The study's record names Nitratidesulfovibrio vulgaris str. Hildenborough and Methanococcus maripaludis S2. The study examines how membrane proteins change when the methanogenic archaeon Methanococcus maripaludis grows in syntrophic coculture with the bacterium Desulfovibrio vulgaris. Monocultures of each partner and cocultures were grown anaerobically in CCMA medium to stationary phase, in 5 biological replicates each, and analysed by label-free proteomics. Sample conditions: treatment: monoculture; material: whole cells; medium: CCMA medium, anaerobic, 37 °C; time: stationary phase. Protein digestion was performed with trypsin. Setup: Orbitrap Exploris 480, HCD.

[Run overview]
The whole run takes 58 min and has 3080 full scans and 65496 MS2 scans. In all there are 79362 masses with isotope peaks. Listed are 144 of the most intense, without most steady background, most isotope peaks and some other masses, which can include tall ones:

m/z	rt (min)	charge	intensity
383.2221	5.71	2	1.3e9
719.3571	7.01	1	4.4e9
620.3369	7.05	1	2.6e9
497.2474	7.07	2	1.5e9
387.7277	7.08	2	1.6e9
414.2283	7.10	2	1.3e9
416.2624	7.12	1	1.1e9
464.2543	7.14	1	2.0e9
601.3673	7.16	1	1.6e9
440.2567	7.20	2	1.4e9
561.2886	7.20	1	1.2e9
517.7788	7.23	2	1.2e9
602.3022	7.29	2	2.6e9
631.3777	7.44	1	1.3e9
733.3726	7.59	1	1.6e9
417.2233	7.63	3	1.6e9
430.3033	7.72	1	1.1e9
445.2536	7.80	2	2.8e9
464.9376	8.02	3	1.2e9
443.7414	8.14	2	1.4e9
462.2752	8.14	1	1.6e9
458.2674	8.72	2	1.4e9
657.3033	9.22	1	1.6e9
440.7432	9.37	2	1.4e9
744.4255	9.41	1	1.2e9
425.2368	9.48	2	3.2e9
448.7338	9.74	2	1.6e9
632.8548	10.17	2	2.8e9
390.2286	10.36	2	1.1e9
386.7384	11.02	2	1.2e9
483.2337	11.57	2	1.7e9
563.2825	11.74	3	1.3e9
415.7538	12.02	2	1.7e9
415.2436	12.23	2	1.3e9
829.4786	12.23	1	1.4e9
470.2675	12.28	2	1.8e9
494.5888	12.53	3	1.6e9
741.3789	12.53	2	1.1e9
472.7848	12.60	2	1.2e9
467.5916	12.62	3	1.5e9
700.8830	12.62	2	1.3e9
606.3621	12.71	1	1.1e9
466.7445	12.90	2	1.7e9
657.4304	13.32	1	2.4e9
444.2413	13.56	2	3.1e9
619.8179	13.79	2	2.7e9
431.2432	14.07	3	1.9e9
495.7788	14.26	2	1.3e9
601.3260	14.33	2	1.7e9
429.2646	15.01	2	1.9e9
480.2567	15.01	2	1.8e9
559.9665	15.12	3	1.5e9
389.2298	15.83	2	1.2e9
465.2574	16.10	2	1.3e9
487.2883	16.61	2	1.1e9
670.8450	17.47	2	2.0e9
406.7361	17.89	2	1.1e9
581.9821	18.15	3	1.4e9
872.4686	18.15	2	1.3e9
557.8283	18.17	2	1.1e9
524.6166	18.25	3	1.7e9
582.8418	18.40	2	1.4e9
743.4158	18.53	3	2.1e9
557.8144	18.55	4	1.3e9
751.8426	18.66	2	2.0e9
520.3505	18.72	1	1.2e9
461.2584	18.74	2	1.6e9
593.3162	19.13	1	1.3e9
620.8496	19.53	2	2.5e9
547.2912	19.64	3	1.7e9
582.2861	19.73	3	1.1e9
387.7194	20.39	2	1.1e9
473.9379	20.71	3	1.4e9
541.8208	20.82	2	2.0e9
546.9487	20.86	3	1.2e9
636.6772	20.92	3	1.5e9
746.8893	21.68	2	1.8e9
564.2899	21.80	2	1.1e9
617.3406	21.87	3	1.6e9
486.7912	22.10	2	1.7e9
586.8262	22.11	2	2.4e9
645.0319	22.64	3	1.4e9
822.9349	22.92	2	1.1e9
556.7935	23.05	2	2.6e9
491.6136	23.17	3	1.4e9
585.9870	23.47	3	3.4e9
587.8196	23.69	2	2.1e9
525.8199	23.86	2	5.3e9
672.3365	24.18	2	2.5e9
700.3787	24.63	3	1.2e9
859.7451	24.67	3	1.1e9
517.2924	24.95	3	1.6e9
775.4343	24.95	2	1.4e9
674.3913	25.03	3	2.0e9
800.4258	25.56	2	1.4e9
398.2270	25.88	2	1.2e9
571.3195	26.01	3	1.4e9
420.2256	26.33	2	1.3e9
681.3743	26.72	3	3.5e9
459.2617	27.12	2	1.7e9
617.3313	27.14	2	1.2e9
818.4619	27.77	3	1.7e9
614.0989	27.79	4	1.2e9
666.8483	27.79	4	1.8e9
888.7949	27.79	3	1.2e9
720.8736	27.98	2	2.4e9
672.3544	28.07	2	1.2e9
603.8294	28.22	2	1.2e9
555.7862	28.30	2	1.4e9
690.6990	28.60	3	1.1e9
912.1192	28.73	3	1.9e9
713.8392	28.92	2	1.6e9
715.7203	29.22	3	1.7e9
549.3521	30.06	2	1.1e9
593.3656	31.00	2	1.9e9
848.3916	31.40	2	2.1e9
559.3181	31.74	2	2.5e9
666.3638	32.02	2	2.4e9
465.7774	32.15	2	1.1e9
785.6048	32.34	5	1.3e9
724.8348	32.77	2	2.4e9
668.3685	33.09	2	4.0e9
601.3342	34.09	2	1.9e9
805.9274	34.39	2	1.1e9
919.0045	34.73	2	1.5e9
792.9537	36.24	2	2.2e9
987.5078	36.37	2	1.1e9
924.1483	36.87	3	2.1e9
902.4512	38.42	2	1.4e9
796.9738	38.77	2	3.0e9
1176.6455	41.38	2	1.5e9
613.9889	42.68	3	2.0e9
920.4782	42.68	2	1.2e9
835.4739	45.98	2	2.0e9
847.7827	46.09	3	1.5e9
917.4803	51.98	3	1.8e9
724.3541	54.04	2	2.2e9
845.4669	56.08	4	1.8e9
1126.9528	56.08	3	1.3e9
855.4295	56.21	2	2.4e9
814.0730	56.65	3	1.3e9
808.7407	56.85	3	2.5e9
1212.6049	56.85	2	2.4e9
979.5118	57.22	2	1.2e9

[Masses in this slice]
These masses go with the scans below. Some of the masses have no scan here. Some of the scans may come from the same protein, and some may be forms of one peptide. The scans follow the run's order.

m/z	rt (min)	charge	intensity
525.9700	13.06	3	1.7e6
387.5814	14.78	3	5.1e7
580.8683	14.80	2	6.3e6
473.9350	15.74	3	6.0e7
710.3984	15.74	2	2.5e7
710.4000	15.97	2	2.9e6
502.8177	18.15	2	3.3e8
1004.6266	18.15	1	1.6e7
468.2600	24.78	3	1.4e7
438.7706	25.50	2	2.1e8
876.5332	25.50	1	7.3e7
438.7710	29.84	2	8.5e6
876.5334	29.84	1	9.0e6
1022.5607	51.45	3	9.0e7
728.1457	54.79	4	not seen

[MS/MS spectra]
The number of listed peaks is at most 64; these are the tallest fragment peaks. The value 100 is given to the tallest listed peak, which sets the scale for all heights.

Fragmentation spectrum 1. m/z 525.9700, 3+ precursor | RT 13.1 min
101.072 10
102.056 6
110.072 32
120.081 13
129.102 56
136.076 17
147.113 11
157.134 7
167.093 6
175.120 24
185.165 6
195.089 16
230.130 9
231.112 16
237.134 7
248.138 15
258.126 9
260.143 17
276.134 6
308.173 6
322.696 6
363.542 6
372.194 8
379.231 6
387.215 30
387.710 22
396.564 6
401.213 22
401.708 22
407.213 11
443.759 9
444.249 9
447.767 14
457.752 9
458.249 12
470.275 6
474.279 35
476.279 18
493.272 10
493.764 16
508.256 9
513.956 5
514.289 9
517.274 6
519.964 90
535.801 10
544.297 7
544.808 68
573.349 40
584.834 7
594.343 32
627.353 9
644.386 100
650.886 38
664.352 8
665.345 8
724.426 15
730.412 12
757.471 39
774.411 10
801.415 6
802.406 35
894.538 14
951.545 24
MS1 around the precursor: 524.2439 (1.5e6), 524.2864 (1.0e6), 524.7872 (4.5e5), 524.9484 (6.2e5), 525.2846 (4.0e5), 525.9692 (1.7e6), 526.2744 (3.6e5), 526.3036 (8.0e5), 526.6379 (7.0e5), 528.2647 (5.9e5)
Match: QFIVHGHIAVNGKR
Conf.: 0.99
Also possible: n/a
Protein: Small ribosomal subunit protein uS4 (rps4, Q6LXN0)
Peak annotations: y6 = 644.39; parent-H2O^3 = 519.96; y10^2 = 544.81; y5 = 573.35; y7 = 757.47; y12^2 = 650.89; b7-NH3 = 802.41; y4 = 474.28; y11^2 = 594.34; imm. H = 110.07; y9 = 951.55; y1 = 175.12; b7-NH3^2 = 401.71; b7-H2O^2 = 401.21; y9^2 = 476.28; b9-NH3^2 = 493.76; int. HG = 195.09; y13^2 = 724.43; a2 = 248.14; y8^2 = 447.77; y8 = 894.54; imm. F = 120.08; b8-NH3^2 = 458.25; b9-H2O^2 = 493.27; a1 = 101.07; b2-H2O = 258.13; b8-H2O^2 = 457.75; y6-NH3 = 627.35; b6-NH3 = 665.35; b3-NH3 = 372.19; b6-H2O = 664.35; int. VH = 237.13; int. HG-CO = 167.09; y6^2 = 322.70; int. GHI = 308.17; b4-H2O = 470.28; b2 = 276.13; b7-H2O = 801.42; y11^3 = 396.56

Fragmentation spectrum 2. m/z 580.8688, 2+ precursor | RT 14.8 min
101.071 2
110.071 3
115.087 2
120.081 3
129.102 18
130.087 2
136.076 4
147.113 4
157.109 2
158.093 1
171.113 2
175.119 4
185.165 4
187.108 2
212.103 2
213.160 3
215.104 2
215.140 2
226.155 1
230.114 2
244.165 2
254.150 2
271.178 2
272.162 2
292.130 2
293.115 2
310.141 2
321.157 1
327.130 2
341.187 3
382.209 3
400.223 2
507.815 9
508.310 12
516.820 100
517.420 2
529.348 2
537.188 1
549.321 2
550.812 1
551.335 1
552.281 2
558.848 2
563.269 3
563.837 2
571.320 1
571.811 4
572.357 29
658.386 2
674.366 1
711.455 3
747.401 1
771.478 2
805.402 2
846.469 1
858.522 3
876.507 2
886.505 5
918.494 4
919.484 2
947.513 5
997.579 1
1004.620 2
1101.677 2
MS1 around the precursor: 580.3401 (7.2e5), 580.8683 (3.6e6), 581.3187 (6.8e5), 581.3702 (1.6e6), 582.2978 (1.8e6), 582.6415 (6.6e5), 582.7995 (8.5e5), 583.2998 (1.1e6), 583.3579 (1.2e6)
Match: RLQTIVFRK
Conf.: 0.99
Also possible: n/a
Protein: Small ribosomal subunit protein uS4 (rps4, Q6LXN0)
Peak annotations: parent-NH3^2 = 572.36; y1-H2O = 129.10; b8^2 = 507.82; y1 = 147.11; b7 = 858.52; b6 = 711.46; imm. F = 120.08; y8 = 1004.62; y1-NH3 = 130.09; imm. Q = 101.07
Probably co-isolated: M[+15.9949]KDLEVGVVR [z=2] - y1 = 175.12; y5 = 529.35; y6 = 658.39; y7 = 771.48; y8 = 886.51

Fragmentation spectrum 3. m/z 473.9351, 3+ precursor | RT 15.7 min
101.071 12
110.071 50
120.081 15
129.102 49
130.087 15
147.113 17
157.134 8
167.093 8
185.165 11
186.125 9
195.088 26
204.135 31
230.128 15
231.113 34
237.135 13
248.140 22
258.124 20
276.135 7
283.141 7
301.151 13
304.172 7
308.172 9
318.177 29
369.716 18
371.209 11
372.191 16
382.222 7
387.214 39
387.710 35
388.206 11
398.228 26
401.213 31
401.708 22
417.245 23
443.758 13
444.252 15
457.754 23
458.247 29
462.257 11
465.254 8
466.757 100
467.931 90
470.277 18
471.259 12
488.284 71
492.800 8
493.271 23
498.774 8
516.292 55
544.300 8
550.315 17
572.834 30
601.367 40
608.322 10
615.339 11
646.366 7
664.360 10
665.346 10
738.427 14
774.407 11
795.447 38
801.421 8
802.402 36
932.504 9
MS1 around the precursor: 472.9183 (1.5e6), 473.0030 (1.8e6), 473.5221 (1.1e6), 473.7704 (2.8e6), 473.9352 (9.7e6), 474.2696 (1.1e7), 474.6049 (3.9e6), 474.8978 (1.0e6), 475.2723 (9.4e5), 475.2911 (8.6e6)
Relative to scan 1, this peptide measures about 156.10 Da lighter. Shared peaks include that scan's b2. Moved by the same mass, divided by the ion's charge: that scan's y4 to 318.18 (y3 here), y5 to 417.25 (y4 here), y7 to 601.37 (y6 here), y8 to 738.43 (y7 here), y8^2 to 369.72 (y7^2 here).
Match: QFIVHGHIAVNGK
Conf.: 0.99
Also possible: n/a
Protein: Small ribosomal subunit protein uS4 (rps4, Q6LXN0)
Peak annotations: b8^2 = 466.76; parent-H2O^3 = 467.93; b4 = 488.28; y10^2 = 516.29; imm. H = 110.07; y1-H2O = 129.10; y6 = 601.37; y8 = 795.45; b7-NH3 = 802.40; y2 = 204.14; b7-H2O^2 = 401.21; y11^2 = 572.83; y3 = 318.18; b8-NH3^2 = 458.25; y8^2 = 398.23; int. HG = 195.09; b9-H2O^2 = 493.27; b8-H2O^2 = 457.75; y4 = 417.25; b7-NH3^2 = 401.71; a2 = 248.14; b2-H2O = 258.12; b4-H2O = 470.28; y7^2 = 369.72; y1 = 147.11; b3-NH3 = 372.19; imm. F = 120.08; y1-NH3 = 130.09; y7 = 738.43; int. VH = 237.14; y3-NH3 = 301.15; a1 = 101.07; b4-NH3 = 471.26; b3-H2O = 371.21; b6-H2O = 664.36; b6-NH3 = 665.35; b5-NH3 = 608.32; int. GHI = 308.17; b8 = 932.50; y2-H2O = 186.13; int. HG-CO = 167.09; b7-H2O = 801.42; b2 = 276.14; y11^3 = 382.22; y12^2 = 646.37; b5-H2O^2 = 304.17

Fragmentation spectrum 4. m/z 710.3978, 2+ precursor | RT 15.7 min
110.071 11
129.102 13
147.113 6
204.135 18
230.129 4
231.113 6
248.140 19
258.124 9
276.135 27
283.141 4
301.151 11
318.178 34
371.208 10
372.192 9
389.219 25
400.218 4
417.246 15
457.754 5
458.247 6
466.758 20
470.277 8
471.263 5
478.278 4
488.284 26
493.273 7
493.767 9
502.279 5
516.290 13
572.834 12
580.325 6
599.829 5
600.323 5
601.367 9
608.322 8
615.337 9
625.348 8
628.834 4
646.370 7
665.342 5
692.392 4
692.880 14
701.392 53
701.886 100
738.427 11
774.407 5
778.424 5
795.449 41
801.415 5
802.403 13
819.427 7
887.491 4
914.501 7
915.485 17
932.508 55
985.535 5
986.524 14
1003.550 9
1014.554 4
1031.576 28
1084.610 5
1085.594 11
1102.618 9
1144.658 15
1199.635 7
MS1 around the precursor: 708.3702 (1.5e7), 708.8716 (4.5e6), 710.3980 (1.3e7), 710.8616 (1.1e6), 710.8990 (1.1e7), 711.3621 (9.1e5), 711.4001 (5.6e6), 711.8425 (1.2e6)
The same neutral mass as scan 3, at another charge and at about the same time. The peaks in common include that scan's y3, y4, y6, y7, y8, y10^2, y11^2 and y12^2.
Match: QFIVHGHIAVNGK
Conf.: 0.99
Also possible: n/a
Protein: Small ribosomal subunit protein uS4 (rps4, Q6LXN0)
Peak annotations: parent-NH3^2 = 701.89; b8 = 932.51; parent-H2O^2 = 701.39; y8 = 795.45; y3 = 318.18; y10 = 1031.58; b2 = 276.14; b4 = 488.28; b3 = 389.22; b8^2 = 466.76; a2 = 248.14; y2 = 204.14; b8-NH3 = 915.49; y4 = 417.25; y11 = 1144.66; b9-NH3 = 986.52; b7-NH3 = 802.40; y1-H2O = 129.10; y10^2 = 516.29; y11^2 = 572.83; y7 = 738.43; imm. H = 110.07; b10-NH3 = 1085.59; y3-NH3 = 301.15; b3-H2O = 371.21; b3-NH3 = 372.19; y6 = 601.37; b2-H2O = 258.12; b9 = 1003.55; b9-NH3^2 = 493.77; b10 = 1102.62; b4-H2O = 470.28; b5-NH3 = 608.32; b5 = 625.35; y12^2 = 646.37; b8-H2O = 914.50; b9-H2O^2 = 493.27; b7 = 819.43; b11-NH3 = 1199.64; b8-NH3^2 = 458.25; y1 = 147.11; b9-H2O = 985.54; b4-NH3 = 471.26; y8-NH3 = 778.42; b6-NH3 = 665.34; b9^2 = 502.28; b10-H2O = 1084.61; b7-H2O = 801.42; b11-NH3^2 = 600.32; b11-H2O^2 = 599.83; b8-H2O^2 = 457.75; y4-NH3 = 400.22; b12-NH3^2 = 628.83; y10-NH3 = 1014.55

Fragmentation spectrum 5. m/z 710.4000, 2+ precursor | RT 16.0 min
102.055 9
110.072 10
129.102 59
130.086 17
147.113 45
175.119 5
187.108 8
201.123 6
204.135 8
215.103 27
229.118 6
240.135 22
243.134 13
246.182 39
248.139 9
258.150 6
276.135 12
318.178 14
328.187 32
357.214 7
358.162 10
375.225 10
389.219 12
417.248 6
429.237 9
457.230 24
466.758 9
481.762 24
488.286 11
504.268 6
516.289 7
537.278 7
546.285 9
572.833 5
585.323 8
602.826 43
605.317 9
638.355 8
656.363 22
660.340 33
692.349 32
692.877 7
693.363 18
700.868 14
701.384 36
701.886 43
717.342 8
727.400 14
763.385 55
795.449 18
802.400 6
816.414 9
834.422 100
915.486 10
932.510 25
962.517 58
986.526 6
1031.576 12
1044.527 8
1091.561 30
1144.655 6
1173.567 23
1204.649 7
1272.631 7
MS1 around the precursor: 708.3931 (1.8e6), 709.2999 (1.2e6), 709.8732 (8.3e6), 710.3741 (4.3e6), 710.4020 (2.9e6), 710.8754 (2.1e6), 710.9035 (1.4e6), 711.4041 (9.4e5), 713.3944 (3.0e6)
Same neutral mass as scan 3, in a different charge state and at about the same time. Recurring here: scan 3's b8^2, y1, y2, y3, y4, y8, y10^2 and y11^2.
Match: QFIVHGHIAVNGK
Conf.: 0.99
Also possible: n/a
Protein: Small ribosomal subunit protein uS4 (rps4, Q6LXN0)
Peak annotations: y1-H2O = 129.10; y1 = 147.11; parent-NH3^2 = 701.89; b8 = 932.51; y8 = 795.45; y1-NH3 = 130.09; y3 = 318.18; b2 = 276.14; y10 = 1031.58; b3 = 389.22; b4 = 488.29; imm. H = 110.07; b8-NH3 = 915.49; b8^2 = 466.76; a2 = 248.14; y2 = 204.14; y2-NH3 = 187.11; y10^2 = 516.29; y4 = 417.25; b9-NH3 = 986.53; b7-NH3 = 802.40; y11 = 1144.66; y11^2 = 572.83
Probably co-isolated: VDLEKAASTEEVK [z=2] - b2 = 215.10; y2 = 246.18; b3 = 328.19; y3 = 375.23; b4 = 457.23; y4 = 504.27; b5 = 585.32; y5 = 605.32; b6 = 656.36; y6 = 692.35; b7 = 727.40; y7 = 763.39; y8 = 834.42; y9 = 962.52; b10 = 1044.53; y10 = 1091.56; b11 = 1173.57; y11 = 1204.65; b12 = 1272.63

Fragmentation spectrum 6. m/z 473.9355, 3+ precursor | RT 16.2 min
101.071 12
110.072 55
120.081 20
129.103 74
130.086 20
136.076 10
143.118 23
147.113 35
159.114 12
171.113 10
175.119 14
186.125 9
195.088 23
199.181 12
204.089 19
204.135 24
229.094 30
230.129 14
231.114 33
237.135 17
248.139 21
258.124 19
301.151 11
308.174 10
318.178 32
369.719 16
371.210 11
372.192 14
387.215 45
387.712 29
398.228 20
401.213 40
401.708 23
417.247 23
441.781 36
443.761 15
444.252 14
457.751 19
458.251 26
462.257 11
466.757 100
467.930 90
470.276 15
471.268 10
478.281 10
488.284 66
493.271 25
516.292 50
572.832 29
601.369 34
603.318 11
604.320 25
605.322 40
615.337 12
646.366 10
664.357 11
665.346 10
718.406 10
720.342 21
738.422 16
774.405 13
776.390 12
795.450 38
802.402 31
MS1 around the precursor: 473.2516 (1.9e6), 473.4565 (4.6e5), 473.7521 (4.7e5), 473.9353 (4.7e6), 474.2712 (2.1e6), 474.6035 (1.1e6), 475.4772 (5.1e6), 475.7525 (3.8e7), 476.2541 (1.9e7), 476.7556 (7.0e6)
The same neutral mass as scan 5, in a different charge state and at about the same time. The peaks in common include that scan's b8^2, y1, y2, y3, y4, y8, y10^2 and y11^2.
Match: QFIVHGHIAVNGK
Conf.: 0.99
Also possible: n/a
Protein: Small ribosomal subunit protein uS4 (rps4, Q6LXN0)
Peak annotations: b8^2 = 466.76; parent-H2O^3 = 467.93; y1-H2O = 129.10; b4 = 488.28; imm. H = 110.07; y10^2 = 516.29; b7-H2O^2 = 401.21; y8 = 795.45; y1 = 147.11; y6 = 601.37; y3 = 318.18; b7-NH3 = 802.40; y11^2 = 572.83; b8-NH3^2 = 458.25; b9-H2O^2 = 493.27; y2 = 204.14; y4 = 417.25; int. AV-CO = 143.12; int. HG = 195.09; b7-NH3^2 = 401.71; a2 = 248.14; y1-NH3 = 130.09; imm. F = 120.08; y8^2 = 398.23; b2-H2O = 258.12; b8-H2O^2 = 457.75; int. VH = 237.14; y7^2 = 369.72; y7 = 738.42; b4-H2O = 470.28; b3-NH3 = 372.19; a1 = 101.07; b6-H2O = 664.36; y3-NH3 = 301.15; b3-H2O = 371.21; b6-NH3 = 665.35; y12^2 = 646.37; int. GHI = 308.17; b4-NH3 = 471.27; int. AV = 171.11; y2-H2O = 186.13

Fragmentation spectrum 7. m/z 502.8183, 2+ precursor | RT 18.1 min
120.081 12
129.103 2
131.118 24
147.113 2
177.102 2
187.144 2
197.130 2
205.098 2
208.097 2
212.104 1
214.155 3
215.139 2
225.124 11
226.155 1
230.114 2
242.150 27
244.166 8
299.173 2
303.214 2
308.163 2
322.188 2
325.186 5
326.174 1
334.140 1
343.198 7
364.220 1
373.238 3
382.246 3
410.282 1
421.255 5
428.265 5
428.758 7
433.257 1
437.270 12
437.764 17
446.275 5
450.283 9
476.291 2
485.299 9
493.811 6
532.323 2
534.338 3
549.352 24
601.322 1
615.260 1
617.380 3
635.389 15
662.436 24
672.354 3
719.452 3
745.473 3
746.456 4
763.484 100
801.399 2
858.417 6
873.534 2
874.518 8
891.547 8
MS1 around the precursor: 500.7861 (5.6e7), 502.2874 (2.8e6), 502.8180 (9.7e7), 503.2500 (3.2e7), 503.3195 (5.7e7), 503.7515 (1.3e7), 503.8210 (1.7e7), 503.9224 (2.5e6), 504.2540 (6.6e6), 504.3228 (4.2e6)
Match: LQTIVFRK
Conf.: 0.99
Also possible: n/a
Protein: Small ribosomal subunit protein uS4 (rps4, Q6LXN0)
Peak annotations: y6 = 763.48; b2 = 242.15; y4 = 549.35; y5 = 662.44; y7-NH3^2 = 437.76; y7-H2O^2 = 437.27; imm. F = 120.08; b2-NH3 = 225.12; y3 = 450.28; y7-NH3 = 874.52; y7 = 891.55; b3 = 343.20; parent-H2O^2 = 493.81; b7-NH3^2 = 421.26; y7^2 = 446.28; b3-H2O = 325.19; y6-NH3 = 746.46; y6-H2O^2 = 373.24; a2 = 214.16; y6-H2O = 745.47; y6^2 = 382.25; y7-H2O = 873.53; y2 = 303.21; y1 = 147.11; int. TI-CO = 187.14; int. TI = 215.14; y4-NH3 = 532.32; y1-H2O = 129.10; int. TI-H2O = 197.13; int. QT = 230.11; y3-NH3 = 433.26; b3-NH3 = 326.17; int. QT-H2O = 212.10
Probably co-isolated: FGEAEDIPK [z=2] - b2 = 205.10; y2 = 244.17; b3 = 334.14; y5 = 601.32; y6 = 672.35; y7 = 801.40; y8 = 858.42

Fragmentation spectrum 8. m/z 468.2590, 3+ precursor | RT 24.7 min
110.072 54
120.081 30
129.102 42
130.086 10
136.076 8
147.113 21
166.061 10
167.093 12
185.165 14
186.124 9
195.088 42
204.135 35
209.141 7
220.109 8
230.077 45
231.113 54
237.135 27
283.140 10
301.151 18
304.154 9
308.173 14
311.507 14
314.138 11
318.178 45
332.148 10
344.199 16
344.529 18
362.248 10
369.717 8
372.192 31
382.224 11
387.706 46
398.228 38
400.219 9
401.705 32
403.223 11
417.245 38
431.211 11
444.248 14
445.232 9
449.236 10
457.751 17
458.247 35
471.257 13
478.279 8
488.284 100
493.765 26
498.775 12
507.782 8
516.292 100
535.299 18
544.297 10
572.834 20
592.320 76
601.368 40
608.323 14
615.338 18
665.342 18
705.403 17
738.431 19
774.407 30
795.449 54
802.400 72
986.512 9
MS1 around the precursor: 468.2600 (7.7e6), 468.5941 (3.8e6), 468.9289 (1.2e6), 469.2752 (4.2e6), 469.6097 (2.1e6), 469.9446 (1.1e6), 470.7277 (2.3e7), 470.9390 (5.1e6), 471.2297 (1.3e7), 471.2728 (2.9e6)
Against scan 4, the neutral mass is about 17.03 Da lighter. Shared peaks include that scan's y2, y3, y4, y6, y7, y8, y10^2 and y11^2. Shifted by that mass, divided by the ion's charge: that scan's b3 to 372.19, b4 to 471.26, b5 to 608.32, b7 to 802.40, b8^2 to 458.25.
Match: [-17.0265]-QFIVHGHIAVNGK
Conf.: 0.99
Also possible: n/a
Protein: Small ribosomal subunit protein uS4 (rps4, Q6LXN0)
Peak annotations: y5 = 488.28; y10^2 = 516.29; b7 = 802.40; a2 = 231.11; imm. H = 110.07; y8 = 795.45; y3 = 318.18; y1-H2O = 129.10; int. HG = 195.09; y6 = 601.37; y4 = 417.25; y8^2 = 398.23; y2 = 204.14; b8^2 = 458.25; b7^2 = 401.71; b3 = 372.19; imm. F = 120.08; a7 = 774.41; int. VH = 237.14; b9^2 = 493.77; y1 = 147.11; y11^2 = 572.83; y7 = 738.43; y3-NH3 = 301.15; b6 = 665.34; y10^3 = 344.53; a3 = 344.20; int. GHI = 308.17; b5 = 608.32; b4 = 471.26; int. HG-CO = 167.09; y11^3 = 382.22; y1-NH3 = 130.09; b8-H2O^2 = 449.24; int. HGH = 332.15; y2-H2O = 186.12; y4-NH3 = 400.22; int. HGHI = 445.23; y10-NH3^2 = 507.78; y7^2 = 369.72; int. VH-CO = 209.14

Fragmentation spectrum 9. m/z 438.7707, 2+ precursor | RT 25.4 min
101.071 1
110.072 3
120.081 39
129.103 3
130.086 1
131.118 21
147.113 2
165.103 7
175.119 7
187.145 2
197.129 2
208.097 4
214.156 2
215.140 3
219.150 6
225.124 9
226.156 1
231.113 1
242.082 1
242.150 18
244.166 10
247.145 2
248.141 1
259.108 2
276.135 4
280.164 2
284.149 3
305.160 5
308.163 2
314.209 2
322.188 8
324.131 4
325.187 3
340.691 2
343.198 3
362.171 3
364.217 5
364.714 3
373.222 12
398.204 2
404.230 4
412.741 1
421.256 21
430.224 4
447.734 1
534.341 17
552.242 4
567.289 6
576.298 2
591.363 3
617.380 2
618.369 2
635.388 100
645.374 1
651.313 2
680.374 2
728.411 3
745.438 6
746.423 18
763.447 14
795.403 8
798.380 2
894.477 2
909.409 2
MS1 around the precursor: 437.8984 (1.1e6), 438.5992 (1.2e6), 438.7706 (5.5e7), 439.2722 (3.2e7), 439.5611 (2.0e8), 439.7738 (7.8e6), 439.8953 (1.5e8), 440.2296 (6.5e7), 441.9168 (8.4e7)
Against scan 7, the neutral mass is about 128.10 Da lighter. Recurring here: scan 7's b2 and b3. Shifted by that mass: that scan's y2 to 175.12 (y1 here), y3 to 322.19 (y2 here), y4 to 421.26 (y3 here), y5 to 534.34 (y4 here), y6 to 635.39 (y5 here).
Match: LQTIVFR
Conf.: 0.99
Also possible: n/a
Protein: Small ribosomal subunit protein uS4 (rps4, Q6LXN0)
Peak annotations: y5 = 635.39; imm. F = 120.08; y3 = 421.26; b2 = 242.15; y6-NH3 = 746.42; y4 = 534.34; y6 = 763.45; y6-H2O^2 = 373.22; b2-NH3 = 225.12; y2 = 322.19; y1 = 175.12; y6-H2O = 745.44; int. VF-CO = 219.15; y2-NH3 = 305.16; y3-NH3 = 404.23; int. TI = 215.14; b3-H2O = 325.19; b3 = 343.20; y5-H2O = 617.38; int. VF = 247.15; int. TI-CO = 187.15; a2 = 214.16; int. TI-H2O = 197.13; int. TIV = 314.21; imm. Q = 101.07

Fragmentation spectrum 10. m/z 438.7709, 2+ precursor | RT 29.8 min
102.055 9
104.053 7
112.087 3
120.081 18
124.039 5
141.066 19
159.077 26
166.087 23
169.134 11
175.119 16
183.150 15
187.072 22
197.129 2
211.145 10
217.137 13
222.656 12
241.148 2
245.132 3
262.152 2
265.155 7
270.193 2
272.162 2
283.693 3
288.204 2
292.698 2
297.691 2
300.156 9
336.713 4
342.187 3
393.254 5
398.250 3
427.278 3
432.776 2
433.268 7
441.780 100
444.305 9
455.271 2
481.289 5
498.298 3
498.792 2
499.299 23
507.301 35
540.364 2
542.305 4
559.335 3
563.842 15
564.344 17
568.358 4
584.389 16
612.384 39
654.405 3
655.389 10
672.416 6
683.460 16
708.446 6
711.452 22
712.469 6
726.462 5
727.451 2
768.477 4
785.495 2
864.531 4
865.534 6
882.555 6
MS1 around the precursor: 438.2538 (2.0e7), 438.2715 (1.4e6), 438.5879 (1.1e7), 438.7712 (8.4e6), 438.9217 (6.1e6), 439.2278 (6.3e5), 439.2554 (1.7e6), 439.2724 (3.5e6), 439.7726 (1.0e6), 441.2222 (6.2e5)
Match: RLQTIVF
Conf.: 0.95
Also possible: n/a
Protein: Small ribosomal subunit protein uS4 (rps4, Q6LXN0)
Peak annotations: b5 = 612.38; b4 = 499.30; y1 = 166.09; b6 = 711.45; imm. F = 120.08; a6 = 683.46; a5 = 584.39; y2 = 265.16; b4-H2O = 481.29; b3 = 398.25; imm. R-NH3 = 112.09; b4-H2O^2 = 241.15; b5-H2O^2 = 297.69; b2 = 270.19

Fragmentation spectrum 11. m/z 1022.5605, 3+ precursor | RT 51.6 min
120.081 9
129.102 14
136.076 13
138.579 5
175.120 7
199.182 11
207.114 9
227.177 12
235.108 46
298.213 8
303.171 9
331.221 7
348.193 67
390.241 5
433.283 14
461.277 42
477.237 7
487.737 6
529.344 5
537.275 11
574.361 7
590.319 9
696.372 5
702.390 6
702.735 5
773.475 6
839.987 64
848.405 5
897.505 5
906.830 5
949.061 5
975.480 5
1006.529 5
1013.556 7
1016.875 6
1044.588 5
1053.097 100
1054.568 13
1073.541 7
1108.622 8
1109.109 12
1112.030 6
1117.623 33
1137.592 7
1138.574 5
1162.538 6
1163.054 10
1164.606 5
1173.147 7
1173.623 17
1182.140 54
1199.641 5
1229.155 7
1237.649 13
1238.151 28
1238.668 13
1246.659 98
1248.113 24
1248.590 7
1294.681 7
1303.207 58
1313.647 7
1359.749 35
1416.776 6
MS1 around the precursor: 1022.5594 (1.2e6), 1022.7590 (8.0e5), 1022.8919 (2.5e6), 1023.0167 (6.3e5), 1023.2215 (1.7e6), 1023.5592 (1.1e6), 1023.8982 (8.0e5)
Match: YAILIEEEPTLDHVLSLNIESILERR
Conf.: 0.90
Also possible: n/a
Protein: Small ribosomal subunit protein uS4 (rps4, Q6LXN0)
Peak annotations: y18^2 = 1053.10; y21^2 = 1246.66; b3 = 348.19; y14^2 = 839.99; y22^2 = 1303.21; y20^2 = 1182.14; b2 = 235.11; b4 = 461.28; y23^2 = 1359.75; y19^2 = 1117.62; b22-H2O^2 = 1238.15; y20-NH3^2 = 1173.62; a4 = 433.28; b22-NH3^2 = 1238.67; imm. Y = 136.08; y21-H2O^2 = 1237.65; y19-NH3^2 = 1109.11; int. IL = 227.18; int. IL-CO = 199.18; a2 = 207.11; int. AIL = 298.21; y19-H2O^2 = 1108.62; y1 = 175.12; y20-H2O^2 = 1173.15; b5 = 574.36; y2 = 331.22; parent-NH3^3 = 1016.88; y6 = 773.48; y18-NH3^2 = 1044.59; y23^3 = 906.83; y15^2 = 897.51

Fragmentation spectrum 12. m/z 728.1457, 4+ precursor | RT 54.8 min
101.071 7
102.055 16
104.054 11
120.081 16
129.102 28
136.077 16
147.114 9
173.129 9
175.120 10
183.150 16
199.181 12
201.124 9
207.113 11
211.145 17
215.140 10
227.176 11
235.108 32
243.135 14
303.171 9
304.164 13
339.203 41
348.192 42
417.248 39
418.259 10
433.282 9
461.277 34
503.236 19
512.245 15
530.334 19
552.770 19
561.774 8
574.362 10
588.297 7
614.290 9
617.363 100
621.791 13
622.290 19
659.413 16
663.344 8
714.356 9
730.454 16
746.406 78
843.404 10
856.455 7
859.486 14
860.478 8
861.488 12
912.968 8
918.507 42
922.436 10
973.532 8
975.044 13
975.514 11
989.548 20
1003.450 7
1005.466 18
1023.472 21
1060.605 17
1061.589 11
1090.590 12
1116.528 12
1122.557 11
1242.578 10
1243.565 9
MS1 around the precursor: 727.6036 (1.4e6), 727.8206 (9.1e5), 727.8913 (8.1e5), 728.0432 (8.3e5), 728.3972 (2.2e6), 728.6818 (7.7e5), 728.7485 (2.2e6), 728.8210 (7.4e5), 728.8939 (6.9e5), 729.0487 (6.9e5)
Against scan 11, the neutral mass is about 156.11 Da lighter. The peaks in common include that scan's b2, b3, b4, b5 and y1. Shifted by that mass, divided by the ion's charge: scan 11's y6 to 617.36 (y5 here), y18^2 to 975.04 (y17^2 here).
Match: YAILIEEEPTLDHVLSLNIESILER
Conf.: 0.99
Also possible: n/a
Protein: Small ribosomal subunit protein uS4 (rps4, Q6LXN0)
Peak annotations: y5 = 617.36; y6 = 746.41; b3 = 348.19; y3 = 417.25; b4 = 461.28; b2 = 235.11; y4 = 530.33; imm. Y = 136.08; imm. E = 102.06; y7 = 859.49; y17^2 = 975.04; y2 = 304.16; a2 = 207.11; y1 = 175.12; b5 = 574.36; a4 = 433.28; int. PTLDHV = 663.34; y8 = 973.53
Probably co-isolated: FAIRDMGMTVAAGMAIQVTAK [z=3] - y1 = 147.11; y6 = 659.41; y8 = 861.49; y9 = 918.51; b8 = 922.44; y10 = 989.55; b9 = 1023.47

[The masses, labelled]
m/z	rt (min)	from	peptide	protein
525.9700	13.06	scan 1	QFIVHGHIAVNGKR	rps4
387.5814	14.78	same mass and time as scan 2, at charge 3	RLQTIVFRK	rps4
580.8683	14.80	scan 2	RLQTIVFRK	rps4
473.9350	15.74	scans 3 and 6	QFIVHGHIAVNGK	rps4
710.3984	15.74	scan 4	QFIVHGHIAVNGK	rps4
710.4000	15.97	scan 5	QFIVHGHIAVNGK	rps4
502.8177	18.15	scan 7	LQTIVFRK	rps4
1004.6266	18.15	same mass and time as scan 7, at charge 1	LQTIVFRK	rps4
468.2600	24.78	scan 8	[-17.0265]-QFIVHGHIAVNGK	rps4
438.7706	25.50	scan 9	LQTIVFR	rps4
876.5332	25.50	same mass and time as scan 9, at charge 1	LQTIVFR	rps4
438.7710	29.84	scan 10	RLQTIVF	rps4
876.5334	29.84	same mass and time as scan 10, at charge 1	RLQTIVF	rps4
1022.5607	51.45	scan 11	YAILIEEEPTLDHVLSLNIESILERR	rps4
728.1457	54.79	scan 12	YAILIEEEPTLDHVLSLNIESILER	rps4

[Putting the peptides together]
- Scans 1, 2, 3, 4, 5, 6, 7, 8, 9, 10, 11 and 12: 8 peptides of Small ribosomal subunit protein uS4 (rps4, Q6LXN0). These scans cover residues 80-113 and 124-137 of its 178 residues.